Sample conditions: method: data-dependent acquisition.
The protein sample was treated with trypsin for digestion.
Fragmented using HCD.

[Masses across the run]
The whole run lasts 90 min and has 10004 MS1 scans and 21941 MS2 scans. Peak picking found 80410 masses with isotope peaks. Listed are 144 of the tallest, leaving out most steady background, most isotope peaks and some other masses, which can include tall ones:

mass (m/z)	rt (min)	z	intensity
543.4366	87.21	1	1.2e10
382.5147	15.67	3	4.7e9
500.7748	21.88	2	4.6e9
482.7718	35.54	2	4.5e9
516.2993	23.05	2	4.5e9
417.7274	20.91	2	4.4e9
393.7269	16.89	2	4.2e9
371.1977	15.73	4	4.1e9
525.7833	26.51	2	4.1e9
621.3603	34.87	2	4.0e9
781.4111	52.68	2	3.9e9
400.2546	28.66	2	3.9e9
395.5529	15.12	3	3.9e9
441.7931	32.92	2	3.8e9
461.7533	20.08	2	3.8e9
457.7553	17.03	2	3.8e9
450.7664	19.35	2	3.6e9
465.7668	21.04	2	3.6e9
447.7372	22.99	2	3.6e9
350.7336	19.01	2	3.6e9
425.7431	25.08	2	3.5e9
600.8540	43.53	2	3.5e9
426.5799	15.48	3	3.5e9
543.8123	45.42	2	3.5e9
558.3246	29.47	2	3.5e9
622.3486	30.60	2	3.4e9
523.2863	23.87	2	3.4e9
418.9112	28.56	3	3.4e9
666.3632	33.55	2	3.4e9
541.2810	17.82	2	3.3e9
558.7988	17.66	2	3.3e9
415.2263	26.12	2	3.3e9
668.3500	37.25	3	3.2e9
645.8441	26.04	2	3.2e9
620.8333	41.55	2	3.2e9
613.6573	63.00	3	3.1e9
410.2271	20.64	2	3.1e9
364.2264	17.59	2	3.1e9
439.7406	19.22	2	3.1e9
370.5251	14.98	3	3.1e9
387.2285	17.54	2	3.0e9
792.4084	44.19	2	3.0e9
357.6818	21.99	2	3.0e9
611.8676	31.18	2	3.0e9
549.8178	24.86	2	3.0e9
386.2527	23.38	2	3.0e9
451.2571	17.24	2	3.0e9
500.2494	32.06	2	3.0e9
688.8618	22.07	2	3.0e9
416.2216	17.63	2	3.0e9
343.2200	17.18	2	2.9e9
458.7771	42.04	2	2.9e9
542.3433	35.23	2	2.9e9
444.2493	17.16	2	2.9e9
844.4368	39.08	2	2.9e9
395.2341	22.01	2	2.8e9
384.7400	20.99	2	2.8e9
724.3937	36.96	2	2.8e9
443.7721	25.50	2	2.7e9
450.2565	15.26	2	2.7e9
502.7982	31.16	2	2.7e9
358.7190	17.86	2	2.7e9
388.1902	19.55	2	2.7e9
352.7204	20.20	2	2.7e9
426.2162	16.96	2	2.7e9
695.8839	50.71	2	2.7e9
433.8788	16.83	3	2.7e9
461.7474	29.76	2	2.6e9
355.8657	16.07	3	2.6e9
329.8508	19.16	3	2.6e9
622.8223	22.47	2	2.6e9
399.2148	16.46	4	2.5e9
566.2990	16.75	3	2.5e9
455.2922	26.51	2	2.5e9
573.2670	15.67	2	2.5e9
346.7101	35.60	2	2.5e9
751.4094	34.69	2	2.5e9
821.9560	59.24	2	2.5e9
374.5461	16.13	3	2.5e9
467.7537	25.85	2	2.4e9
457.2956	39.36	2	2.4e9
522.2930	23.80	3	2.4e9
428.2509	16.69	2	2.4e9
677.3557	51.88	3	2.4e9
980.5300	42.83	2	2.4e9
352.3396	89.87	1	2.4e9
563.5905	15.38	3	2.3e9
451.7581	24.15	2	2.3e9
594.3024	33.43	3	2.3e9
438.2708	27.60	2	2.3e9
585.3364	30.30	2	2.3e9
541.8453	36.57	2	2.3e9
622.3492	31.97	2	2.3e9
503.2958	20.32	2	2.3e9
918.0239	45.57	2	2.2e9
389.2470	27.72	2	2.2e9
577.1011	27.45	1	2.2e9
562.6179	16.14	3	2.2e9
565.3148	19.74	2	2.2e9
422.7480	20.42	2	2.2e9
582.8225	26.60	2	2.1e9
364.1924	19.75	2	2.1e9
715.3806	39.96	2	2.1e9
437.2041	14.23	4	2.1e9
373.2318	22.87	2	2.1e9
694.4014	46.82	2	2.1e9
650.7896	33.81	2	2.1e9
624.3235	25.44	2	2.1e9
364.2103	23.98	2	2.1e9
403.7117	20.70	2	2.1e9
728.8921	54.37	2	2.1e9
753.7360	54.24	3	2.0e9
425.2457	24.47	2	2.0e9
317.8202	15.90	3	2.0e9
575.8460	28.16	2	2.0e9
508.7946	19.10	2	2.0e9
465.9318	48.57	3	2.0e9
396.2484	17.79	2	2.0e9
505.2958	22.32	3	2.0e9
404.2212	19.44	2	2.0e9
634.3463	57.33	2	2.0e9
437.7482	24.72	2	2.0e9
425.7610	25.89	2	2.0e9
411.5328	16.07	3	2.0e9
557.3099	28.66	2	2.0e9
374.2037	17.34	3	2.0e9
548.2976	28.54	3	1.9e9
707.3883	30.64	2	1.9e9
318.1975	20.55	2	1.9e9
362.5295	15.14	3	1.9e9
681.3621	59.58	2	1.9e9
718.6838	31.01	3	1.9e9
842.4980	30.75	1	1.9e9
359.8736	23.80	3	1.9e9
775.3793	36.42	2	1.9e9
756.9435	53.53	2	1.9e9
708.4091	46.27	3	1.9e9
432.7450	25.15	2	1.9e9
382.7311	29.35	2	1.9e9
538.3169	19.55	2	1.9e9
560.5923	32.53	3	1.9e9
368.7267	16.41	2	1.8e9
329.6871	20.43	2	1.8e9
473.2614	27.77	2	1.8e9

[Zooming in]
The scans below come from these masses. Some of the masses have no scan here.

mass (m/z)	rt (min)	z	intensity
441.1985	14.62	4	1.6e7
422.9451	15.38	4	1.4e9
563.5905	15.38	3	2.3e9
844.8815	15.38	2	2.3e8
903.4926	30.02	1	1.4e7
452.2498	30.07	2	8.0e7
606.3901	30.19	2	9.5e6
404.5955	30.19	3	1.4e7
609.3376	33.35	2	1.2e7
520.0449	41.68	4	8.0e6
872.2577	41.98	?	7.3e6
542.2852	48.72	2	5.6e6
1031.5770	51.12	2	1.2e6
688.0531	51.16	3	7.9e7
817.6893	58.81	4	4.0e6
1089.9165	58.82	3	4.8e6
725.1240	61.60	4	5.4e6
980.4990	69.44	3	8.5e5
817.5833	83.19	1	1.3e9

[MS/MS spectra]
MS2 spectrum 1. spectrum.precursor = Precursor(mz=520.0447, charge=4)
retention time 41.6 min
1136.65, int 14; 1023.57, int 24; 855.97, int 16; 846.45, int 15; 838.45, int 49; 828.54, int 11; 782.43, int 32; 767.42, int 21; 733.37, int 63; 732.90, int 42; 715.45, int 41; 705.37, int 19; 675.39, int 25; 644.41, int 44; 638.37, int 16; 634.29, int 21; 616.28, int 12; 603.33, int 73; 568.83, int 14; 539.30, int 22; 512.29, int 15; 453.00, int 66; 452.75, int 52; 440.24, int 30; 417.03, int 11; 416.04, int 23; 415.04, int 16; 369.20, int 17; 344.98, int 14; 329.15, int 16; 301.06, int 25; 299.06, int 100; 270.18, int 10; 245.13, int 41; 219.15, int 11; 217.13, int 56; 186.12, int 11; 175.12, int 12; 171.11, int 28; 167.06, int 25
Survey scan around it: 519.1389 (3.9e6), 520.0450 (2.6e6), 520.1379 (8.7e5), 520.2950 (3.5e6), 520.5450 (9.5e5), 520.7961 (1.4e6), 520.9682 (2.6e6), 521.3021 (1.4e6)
Interpretation: IGVPFVDGGVIK(+57.02)AEVVAHGR
Match confidence: 90%
Fragment matches:
mz,ion
603.33,y17^3+
453.00,y17^4+ iso1
452.75,y17^4+
838.45,y8
732.90,y14^2+
782.43,y15^2+
440.24,y4
171.11,b2
675.39,y13^2+
1023.57,y9
539.30,y5
767.42,y7
369.20,y3
638.37,y6
329.15,int(VDGG)
855.97,y16^2+
512.29,y9^2+
1136.65,y10
568.83,y10^2+
175.12,y1
270.18,b3

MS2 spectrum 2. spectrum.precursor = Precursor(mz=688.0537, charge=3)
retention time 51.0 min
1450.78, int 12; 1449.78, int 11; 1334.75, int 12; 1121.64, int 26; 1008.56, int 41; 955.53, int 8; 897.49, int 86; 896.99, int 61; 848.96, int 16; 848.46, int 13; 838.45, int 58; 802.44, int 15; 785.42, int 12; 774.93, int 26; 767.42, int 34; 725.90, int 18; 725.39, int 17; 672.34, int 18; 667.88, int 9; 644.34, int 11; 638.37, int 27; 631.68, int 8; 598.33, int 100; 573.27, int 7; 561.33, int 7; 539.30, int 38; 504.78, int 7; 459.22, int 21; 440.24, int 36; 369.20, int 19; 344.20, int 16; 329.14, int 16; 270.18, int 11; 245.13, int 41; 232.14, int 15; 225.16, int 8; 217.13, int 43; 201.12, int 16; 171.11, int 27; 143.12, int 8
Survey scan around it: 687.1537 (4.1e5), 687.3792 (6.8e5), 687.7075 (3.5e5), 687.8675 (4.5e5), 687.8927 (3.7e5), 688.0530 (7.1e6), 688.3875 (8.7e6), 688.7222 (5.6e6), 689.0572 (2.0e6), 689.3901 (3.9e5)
Against scan 1, this peptide measures about 15.01 Da lighter. Shared peaks include scan 1's b2, b3, y3, y4, y5, y6, y7 and y8. Shifted by that mass, divided by the ion's charge: scan 1's y9 to 1008.56, y9^2+ to 504.78, y10 to 1121.64, y10^2+ to 561.33, y13^2+ to 667.88.
Interpretation: IGVPFVDGGVIK(+42.01)AEVVAHGR
Match confidence: 90%
Fragment matches:
mz,ion
598.33,y17^3+
897.49,y17^2+ iso1
896.99,y17^2+
838.45,y8
217.13,int(PF-28)
1008.56,y9
245.13,int(PF)
539.30,y5
440.24,y4
767.42,y7
638.37,y6
171.11,b2
774.93,y15^2+
1121.64,y10
459.22,int(PFVD)
369.20,y3
725.90,y14^2+ iso1
725.39,y14^2+
848.96,y16^2+ iso1
329.14,int(VDGG)
344.20,int(VPF)
232.14,y2
848.46,y16^2+
785.42,b8
1334.75,y13
1450.78,y14 iso1
270.18,b3
1449.78,y14
667.88,y13^2+
143.12,a2
573.27,int(PFVDGG)
561.33,y10^2+
504.78,y9^2+

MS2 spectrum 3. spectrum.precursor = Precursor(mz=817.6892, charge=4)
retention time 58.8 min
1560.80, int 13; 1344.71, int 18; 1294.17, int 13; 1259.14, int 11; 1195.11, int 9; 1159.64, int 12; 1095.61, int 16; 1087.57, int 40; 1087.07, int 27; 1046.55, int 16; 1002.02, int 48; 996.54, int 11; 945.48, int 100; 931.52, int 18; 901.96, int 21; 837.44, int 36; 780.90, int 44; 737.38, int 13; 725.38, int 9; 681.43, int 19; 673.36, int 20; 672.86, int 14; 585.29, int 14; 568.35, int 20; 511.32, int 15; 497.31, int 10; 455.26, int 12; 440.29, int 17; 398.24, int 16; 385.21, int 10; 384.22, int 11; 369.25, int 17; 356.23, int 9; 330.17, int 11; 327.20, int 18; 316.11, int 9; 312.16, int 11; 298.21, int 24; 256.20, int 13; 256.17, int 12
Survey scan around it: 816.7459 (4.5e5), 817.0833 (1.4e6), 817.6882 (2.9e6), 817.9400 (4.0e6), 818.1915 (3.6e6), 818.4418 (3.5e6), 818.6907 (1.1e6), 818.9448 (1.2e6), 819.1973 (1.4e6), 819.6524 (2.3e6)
Interpretation: AILAAAGIAEDVK(+42.01)ISELSEGQIDTLRDEVAK
Match confidence: 90%
Fragment matches:
mz,ion
945.48,y17^2+
1002.02,y18^2+
780.90,y14^2+
1087.57,y19^2+ iso1
837.44,y15^2+
1087.07,y19^2+
298.21,b3
901.96,y16^2+
568.35,b7
673.36,y12^2+ iso1
681.43,b8
1344.71,y12
327.20,int(LAAA)
931.52,y8
369.25,b4
440.29,b5
1046.55,y9
1095.61,b12
511.32,b6
672.86,y12^2+
1560.80,y14
737.38,y13^2+
1294.17,y23^2+
1159.64,y10
256.17,int(LAA)
996.54,b11
312.16,int(ISE-18)
330.17,int(ISE)
385.21,int(DVK(+42.01))
316.11,int(AED)

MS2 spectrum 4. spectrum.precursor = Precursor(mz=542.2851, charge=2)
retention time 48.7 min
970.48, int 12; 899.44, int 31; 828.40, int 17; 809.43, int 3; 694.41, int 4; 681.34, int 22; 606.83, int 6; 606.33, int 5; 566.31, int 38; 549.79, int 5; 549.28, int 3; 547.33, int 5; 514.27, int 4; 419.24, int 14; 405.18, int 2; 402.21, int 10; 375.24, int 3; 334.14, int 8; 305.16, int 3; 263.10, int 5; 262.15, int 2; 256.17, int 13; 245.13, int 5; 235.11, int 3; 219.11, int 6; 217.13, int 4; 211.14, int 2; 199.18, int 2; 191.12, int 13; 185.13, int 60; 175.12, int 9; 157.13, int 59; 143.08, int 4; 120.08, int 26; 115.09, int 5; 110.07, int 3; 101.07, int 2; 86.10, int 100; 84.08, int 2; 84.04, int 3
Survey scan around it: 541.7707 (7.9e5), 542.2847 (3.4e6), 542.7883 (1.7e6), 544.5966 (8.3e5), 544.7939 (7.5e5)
Interpretation: LAAFDFPFR
Match confidence: 99%
Fragment matches:
mz,ion
86.10,imm L/I
185.13,b2
157.13,a2
566.31,y4
899.44,y7
120.08,imm F
681.34,y5
828.40,y6
419.24,y3
191.12,int(AF-28)
256.17,b3
970.48,y8
402.21,y3-17
175.12,y1
334.14,int(AFD)
219.11,int(AF)
263.10,int(FD)
115.09,int(AA-28)
245.13,int(FP)
143.08,int(AA)
217.13,int(FP-28)
549.28,y4-17
235.11,int(FD-28)
305.16,y2-17
405.18,int(AAFD)

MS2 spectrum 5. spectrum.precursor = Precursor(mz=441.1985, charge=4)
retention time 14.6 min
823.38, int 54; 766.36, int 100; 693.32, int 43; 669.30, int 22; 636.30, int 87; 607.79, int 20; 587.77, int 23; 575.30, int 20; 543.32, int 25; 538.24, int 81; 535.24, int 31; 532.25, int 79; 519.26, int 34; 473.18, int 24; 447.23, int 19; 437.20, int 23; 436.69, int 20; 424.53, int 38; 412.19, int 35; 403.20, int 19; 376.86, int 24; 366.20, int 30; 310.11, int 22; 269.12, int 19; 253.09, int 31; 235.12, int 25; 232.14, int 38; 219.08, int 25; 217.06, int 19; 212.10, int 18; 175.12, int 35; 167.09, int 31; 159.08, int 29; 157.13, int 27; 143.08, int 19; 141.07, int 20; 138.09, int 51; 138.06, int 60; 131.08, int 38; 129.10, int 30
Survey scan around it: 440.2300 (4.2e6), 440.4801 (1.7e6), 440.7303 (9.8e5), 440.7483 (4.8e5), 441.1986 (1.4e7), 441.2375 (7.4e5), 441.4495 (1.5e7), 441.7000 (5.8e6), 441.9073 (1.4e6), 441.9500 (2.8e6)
Interpretation: GTAM(+15.99)NPVDHPH(+57.02)GGGEGR
Match confidence: 30%
Alternatives: GTAM(+15.99)NPVDH(+57.02)PHGGGEGR (25%); GTAM(+15.99)NPVD(+57.02)HPHGGGEGR (10%)
Fragment matches under the best match:
mz,ion
636.30,y12^2+
538.24,y10^2+
532.25,y6
823.38,y8
693.32,y13^2+
131.08,a2
424.53,y12^3+
232.14,y2
412.19,y8^2+
175.12,y1
535.24,y15^3+
253.09,int(DH)
159.08,b2
219.08,int(AM(+15.99))
235.12,int(HP)
473.18,b5-18
587.77,y11^2+
669.30,b7-18
436.69,prec-18^4+
141.07,b2-18
212.10,b3-18

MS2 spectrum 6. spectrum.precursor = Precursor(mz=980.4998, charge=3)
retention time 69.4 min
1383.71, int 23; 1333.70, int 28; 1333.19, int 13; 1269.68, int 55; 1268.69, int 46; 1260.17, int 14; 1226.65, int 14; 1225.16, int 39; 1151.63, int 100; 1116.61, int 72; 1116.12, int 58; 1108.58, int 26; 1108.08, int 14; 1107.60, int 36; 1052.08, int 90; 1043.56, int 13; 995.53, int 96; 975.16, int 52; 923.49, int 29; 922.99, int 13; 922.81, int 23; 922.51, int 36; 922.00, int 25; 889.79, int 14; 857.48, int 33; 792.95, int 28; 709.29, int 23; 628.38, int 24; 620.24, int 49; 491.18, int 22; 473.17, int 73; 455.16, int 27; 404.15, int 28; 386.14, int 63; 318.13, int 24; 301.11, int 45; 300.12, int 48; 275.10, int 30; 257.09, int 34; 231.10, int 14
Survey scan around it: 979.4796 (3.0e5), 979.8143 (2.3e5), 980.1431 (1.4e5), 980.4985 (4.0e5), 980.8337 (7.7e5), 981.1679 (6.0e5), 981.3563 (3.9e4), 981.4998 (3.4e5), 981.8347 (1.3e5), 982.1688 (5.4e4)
Interpretation: (+42.01)-MTESFAQLFEESLKEIETRPGSIVR
Match confidence: 99%
Fragment matches:
mz,ion
1151.63,y20^2+
995.53,y17^2+
1052.08,y18^2+
473.17,b4-18
386.14,b3-18
1116.12,y19^2+
620.24,b5-18
300.12,int(TES-18)
1268.69,y22^2+
1225.16,y21^2+
1107.60,y19-17^2+
922.51,y16^2+ iso1
257.09,b2-18
857.48,y15^2+
275.10,b2
792.95,y14^2+
404.15,b3
1333.70,y23^2+ iso1
922.00,y16^2+
628.38,y6
318.13,int(TES)
922.81,y24^3+
709.29,b6
1383.71,y24^2+
491.18,b4
231.10,int(TE)
1260.17,y22-17^2+
1333.19,y23^2+
1043.56,y18-17^2+

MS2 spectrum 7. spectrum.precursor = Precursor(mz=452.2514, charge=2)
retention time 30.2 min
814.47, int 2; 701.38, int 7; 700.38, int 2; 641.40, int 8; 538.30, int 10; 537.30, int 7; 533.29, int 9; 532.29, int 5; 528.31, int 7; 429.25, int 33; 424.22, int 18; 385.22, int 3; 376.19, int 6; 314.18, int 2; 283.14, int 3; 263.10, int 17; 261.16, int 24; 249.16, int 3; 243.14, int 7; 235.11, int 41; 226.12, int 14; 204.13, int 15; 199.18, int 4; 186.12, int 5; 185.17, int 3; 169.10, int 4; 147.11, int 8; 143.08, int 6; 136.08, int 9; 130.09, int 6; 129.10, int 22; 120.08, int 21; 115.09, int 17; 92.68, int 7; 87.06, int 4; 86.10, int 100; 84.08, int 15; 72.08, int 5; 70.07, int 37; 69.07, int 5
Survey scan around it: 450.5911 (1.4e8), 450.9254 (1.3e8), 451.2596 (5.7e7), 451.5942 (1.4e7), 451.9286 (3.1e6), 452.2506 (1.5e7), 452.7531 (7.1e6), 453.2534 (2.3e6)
Interpretation: N(+0.98)FLVPQGK
Match confidence: 98%
Fragment matches:
mz,ion
86.10,imm L/I
235.11,a2
70.07,imm P
429.25,y4
129.10,y1-18
120.08,imm F
263.10,b2
204.13,y2
84.08,imm K-17
226.12,int(PQ)
641.40,y6
147.11,y1
528.31,y5
376.19,b3
130.09,y1-17
72.08,imm V
186.12,y2-18
283.14,int(PQG)
314.18,y3-18

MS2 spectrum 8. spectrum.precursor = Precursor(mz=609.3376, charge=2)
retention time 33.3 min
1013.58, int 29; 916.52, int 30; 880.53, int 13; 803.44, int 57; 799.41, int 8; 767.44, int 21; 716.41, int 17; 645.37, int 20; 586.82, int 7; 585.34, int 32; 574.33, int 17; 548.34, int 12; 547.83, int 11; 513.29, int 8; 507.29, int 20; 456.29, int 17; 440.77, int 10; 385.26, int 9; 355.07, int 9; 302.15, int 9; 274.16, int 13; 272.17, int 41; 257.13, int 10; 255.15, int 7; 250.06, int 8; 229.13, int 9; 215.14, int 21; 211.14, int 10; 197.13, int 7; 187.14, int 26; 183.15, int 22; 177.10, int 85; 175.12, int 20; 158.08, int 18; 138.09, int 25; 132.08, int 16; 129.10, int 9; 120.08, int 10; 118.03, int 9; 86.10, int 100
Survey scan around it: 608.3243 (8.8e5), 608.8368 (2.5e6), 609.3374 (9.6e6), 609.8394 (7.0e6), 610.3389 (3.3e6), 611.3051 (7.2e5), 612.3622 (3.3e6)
Interpretation: (+57.02)-FPISAAGAASLR
Match confidence: 85%
Fragment matches:
mz,ion
86.10,imm L/I
177.10,a1
803.44,y9
916.52,y10
1013.58,y11
183.15,int(PI-28)
645.37,y7
507.29,y11^2+
175.12,y1
574.33,y6
716.41,y8
274.16,a2
211.14,int(PI)
120.08,imm F
302.15,b2

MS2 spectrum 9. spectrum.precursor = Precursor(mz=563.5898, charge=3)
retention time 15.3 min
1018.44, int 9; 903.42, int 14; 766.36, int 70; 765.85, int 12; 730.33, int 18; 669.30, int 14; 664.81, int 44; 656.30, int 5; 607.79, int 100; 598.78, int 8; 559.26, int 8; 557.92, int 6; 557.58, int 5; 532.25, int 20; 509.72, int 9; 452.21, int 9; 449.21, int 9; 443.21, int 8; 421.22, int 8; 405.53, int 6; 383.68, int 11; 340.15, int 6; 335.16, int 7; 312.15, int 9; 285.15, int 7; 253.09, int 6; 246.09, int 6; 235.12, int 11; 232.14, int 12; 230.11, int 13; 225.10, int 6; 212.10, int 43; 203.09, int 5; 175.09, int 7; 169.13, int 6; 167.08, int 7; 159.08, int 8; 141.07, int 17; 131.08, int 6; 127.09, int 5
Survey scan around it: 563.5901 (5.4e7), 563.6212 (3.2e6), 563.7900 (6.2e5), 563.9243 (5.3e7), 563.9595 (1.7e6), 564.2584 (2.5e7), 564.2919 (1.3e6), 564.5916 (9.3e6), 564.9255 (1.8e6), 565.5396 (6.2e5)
Interpretation: GTAMNPVDHPHGGGEGR
Match confidence: 99%
Fragment matches:
mz,ion
607.79,y12^2+
766.36,y8
212.10,b3-18
532.25,y6
730.33,y14^2+
141.07,b2-18
903.42,y9
669.30,y7
230.11,b3
232.14,y2
765.85,y15^2+
383.68,y8^2+
235.12,int(HP)
509.72,y10^2+
312.15,int(PVD)
452.21,y9^2+
449.21,int(PVDH)
1018.44,y10
598.78,y12-18^2+
159.08,b2
559.26,y11^2+
443.21,y9-18^2+
175.09,int(AM-28)
335.16,y7^2+
557.92,prec-17^3+
131.08,a2
253.09,int(DH)
246.09,int(MN)
225.10,int(DH-28)
203.09,int(AM)
656.30,y13-17^2+
557.58,prec-18^3+

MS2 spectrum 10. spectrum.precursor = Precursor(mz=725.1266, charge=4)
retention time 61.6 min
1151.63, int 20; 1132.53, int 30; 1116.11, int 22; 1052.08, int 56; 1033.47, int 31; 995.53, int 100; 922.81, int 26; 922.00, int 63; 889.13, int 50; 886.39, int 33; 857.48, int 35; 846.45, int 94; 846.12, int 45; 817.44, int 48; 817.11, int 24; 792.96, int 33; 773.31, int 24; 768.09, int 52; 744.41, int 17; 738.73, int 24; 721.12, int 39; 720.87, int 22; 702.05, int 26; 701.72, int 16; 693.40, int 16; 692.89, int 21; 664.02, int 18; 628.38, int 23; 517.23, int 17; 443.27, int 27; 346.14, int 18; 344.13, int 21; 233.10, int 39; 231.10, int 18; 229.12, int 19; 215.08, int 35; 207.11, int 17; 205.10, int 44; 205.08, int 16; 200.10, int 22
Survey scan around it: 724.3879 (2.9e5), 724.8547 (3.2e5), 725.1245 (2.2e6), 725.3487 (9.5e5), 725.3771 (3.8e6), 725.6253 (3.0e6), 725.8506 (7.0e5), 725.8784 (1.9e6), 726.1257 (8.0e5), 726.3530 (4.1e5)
Relative to scan 6, the neutral mass is about 42.00 Da lighter. The peaks in common include that scan's y14^2+, y15^2+, y16^2+, y17^2+, y18^2+, y19^2+, y20^2+ and y24^3+.
Interpretation: MTESFAQLFEESLKEIETRPGSIVR
Match confidence: 99%
Fragment matches:
mz,ion
995.53,y17^2+
846.45,y22^3+ iso1
922.00,y16^2+
1052.08,y18^2+
768.09,y20^3+
889.13,y23^3+
817.44,y21^3+ iso1
846.12,y22^3+
205.10,a2
721.12,prec-17^4+ iso1
233.10,b2
857.48,y15^2+
215.08,b2-18
792.96,y14^2+
443.27,y8^2+
922.81,y24^3+
702.05,y18^3+ iso1
817.11,y21^3+
628.38,y6
200.10,int(AQ)
720.87,prec-17^4+
1116.11,y19^2+
344.13,b3-18
1151.63,y20^2+
231.10,int(TE)
664.02,y17^3+
744.41,y19^3+
701.72,y18^3+

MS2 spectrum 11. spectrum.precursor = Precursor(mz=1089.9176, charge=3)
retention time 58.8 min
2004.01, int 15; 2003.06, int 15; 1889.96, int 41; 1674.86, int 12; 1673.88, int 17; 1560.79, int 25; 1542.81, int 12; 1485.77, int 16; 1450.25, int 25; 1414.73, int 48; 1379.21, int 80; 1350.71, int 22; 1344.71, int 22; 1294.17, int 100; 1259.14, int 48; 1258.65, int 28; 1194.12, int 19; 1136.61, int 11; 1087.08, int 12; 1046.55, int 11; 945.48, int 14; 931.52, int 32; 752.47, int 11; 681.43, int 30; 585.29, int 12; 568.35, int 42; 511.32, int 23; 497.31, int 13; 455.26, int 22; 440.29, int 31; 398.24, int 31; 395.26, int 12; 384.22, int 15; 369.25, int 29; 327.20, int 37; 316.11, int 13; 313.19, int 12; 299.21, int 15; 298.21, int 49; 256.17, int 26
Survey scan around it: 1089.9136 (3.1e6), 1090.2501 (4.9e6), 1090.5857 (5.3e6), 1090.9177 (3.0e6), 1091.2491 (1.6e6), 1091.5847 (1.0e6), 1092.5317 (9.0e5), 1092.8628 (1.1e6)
The same neutral mass as scan 3, in a different charge state and at about the same time. Recurring here: that scan's b8, y8, y9, y12, y14, y17^2+, y19^2+ and y23^2+.
Interpretation: AILAAAGIAEDVK(+42.01)ISELSEGQIDTLRDEVAK
Match confidence: 90%
Fragment matches:
mz,ion
1294.17,y23^2+
1379.21,y25^2+
298.21,b3
1414.73,y26^2+
568.35,b7
1889.96,y17
327.20,int(LAAA)
931.52,y8
440.29,b5
681.43,b8
369.25,b4
1258.65,y22^2+
256.17,int(LAA)
1450.25,y27^2+
1560.79,y14
511.32,b6
1350.71,y24^2+
1344.71,y12
1194.12,y21^2+
1673.88,y15
1485.77,y28^2+
299.21,y3-18
945.48,y17^2+
316.11,int(AED)
1087.08,y19^2+
313.19,int(AAGI)
1046.55,y9
752.47,b9
1136.61,y20^2+

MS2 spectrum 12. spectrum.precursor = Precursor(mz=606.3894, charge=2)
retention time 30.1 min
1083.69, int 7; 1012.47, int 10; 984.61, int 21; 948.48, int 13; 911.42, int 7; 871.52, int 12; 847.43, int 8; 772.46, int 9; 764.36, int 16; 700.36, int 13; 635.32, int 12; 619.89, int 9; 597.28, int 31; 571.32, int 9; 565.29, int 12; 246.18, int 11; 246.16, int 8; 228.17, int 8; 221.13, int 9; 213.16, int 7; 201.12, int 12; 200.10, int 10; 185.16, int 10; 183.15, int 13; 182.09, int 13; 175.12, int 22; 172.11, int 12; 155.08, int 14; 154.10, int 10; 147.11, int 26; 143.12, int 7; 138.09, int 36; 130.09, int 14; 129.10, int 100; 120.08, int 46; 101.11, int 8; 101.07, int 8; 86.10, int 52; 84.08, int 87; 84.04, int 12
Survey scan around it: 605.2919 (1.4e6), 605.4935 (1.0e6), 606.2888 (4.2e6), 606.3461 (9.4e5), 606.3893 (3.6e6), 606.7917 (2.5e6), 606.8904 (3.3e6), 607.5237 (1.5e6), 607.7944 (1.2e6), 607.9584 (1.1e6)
Interpretation: KVIVEGINLVK
Match confidence: 99%
Fragment matches:
mz,ion
129.10,y1-18
84.08,imm K-17
86.10,imm L/I
147.11,y1
984.61,y9
130.09,y1-17
84.04,imm E-18
871.52,y8
246.18,y2
772.46,y7
101.11,a1
228.17,b2
1083.69,y10

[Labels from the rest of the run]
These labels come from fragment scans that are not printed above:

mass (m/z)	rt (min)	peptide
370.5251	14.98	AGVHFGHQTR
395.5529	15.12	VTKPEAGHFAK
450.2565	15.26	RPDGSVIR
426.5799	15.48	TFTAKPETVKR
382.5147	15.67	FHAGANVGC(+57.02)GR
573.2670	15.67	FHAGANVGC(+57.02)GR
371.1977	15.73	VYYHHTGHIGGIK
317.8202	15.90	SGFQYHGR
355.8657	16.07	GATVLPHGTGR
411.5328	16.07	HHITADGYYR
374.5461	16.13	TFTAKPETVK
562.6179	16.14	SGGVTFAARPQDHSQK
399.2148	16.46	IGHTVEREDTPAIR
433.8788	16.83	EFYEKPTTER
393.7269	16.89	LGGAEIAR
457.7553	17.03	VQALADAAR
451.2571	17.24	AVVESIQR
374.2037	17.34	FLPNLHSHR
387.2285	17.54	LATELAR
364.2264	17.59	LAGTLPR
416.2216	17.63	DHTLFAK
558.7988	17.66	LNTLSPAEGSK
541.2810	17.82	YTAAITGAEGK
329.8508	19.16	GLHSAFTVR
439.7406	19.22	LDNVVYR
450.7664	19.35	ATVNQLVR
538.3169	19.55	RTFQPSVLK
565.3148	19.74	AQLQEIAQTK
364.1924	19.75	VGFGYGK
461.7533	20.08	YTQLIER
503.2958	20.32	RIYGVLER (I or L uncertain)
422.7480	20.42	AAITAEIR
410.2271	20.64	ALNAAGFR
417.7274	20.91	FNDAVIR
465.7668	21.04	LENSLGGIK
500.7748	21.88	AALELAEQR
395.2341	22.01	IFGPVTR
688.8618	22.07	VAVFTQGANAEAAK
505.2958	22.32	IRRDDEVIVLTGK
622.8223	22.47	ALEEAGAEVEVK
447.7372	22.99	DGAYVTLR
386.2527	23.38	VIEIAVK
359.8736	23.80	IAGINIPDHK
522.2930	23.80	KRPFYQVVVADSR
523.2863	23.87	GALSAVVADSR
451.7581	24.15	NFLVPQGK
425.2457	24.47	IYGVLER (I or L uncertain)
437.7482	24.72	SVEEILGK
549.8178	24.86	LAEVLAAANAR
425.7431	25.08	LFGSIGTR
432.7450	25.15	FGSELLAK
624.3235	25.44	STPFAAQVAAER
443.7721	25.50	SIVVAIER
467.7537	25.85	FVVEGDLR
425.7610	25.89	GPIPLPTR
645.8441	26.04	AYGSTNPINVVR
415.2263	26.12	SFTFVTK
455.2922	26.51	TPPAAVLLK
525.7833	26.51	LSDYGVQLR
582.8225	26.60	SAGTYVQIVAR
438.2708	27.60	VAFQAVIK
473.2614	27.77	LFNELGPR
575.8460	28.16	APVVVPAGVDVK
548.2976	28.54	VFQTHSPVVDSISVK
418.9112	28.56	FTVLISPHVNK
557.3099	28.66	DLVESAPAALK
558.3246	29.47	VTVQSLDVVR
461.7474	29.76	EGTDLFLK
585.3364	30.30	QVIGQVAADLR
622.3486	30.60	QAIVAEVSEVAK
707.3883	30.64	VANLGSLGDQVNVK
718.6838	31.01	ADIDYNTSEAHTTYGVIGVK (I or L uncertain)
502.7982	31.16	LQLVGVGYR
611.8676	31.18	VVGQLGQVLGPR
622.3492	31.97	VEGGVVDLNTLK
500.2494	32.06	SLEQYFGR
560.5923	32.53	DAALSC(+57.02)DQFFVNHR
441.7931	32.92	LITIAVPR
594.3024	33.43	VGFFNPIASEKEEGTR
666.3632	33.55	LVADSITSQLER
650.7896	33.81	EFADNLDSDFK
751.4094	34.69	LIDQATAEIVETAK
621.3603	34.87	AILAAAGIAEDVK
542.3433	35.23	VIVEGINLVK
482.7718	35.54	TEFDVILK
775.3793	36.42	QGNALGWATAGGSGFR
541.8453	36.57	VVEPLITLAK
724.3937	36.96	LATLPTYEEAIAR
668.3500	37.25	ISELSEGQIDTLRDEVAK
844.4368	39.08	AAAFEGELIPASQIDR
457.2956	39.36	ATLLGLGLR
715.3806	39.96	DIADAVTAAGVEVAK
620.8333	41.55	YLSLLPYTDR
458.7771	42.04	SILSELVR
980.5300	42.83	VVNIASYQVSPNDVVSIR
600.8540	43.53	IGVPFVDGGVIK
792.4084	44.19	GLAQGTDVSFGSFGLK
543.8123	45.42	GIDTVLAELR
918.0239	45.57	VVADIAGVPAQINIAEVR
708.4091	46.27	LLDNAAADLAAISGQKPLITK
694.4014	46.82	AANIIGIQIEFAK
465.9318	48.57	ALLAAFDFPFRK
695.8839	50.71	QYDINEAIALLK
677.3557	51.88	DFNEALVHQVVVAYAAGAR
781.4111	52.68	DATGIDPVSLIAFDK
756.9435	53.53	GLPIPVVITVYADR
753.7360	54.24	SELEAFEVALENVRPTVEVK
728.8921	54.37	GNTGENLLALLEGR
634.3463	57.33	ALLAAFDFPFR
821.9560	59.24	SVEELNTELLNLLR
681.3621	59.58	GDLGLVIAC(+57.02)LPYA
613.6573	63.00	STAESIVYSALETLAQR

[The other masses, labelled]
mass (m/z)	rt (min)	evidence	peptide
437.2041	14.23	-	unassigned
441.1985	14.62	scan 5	GTAM(+15.99)NPVDHPH(+57.02)GGGEGR (only a guess)
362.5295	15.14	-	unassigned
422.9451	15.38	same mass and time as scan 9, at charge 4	GTAMNPVDHPHGGGEGR
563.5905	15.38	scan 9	GTAMNPVDHPHGGGEGR
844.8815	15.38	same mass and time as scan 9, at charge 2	GTAMNPVDHPHGGGEGR
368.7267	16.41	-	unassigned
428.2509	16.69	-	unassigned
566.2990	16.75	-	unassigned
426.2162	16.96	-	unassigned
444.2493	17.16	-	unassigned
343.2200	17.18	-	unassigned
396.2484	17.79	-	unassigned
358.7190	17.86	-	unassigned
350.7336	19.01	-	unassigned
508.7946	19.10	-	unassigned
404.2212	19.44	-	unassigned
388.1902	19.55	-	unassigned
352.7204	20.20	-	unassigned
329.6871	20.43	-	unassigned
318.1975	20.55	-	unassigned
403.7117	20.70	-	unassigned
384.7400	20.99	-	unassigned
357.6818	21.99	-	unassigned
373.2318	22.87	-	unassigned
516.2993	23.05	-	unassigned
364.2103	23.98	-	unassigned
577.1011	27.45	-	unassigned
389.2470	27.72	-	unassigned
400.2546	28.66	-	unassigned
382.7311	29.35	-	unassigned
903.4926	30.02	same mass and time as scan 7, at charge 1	N(+0.98)FLVPQGK
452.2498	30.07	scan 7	N(+0.98)FLVPQGK
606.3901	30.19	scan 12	KVIVEGINLVK
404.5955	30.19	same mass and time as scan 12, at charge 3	KVIVEGINLVK
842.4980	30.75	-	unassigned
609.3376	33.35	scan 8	(+57.02)-FPISAAGAASLR
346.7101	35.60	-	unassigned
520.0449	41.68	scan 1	IGVPFVDGGVIK(+57.02)AEVVAHGR
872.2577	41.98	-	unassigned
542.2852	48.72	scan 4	LAAFDFPFR
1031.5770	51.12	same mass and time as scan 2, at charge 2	IGVPFVDGGVIK(+42.01)AEVVAHGR
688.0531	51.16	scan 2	IGVPFVDGGVIK(+42.01)AEVVAHGR
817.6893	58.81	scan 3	AILAAAGIAEDVK(+42.01)ISELSEGQIDTLRDEVAK
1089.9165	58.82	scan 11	AILAAAGIAEDVK(+42.01)ISELSEGQIDTLRDEVAK
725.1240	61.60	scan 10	MTESFAQLFEESLKEIETRPGSIVR
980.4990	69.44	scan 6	(+42.01)-MTESFAQLFEESLKEIETRPGSIVR
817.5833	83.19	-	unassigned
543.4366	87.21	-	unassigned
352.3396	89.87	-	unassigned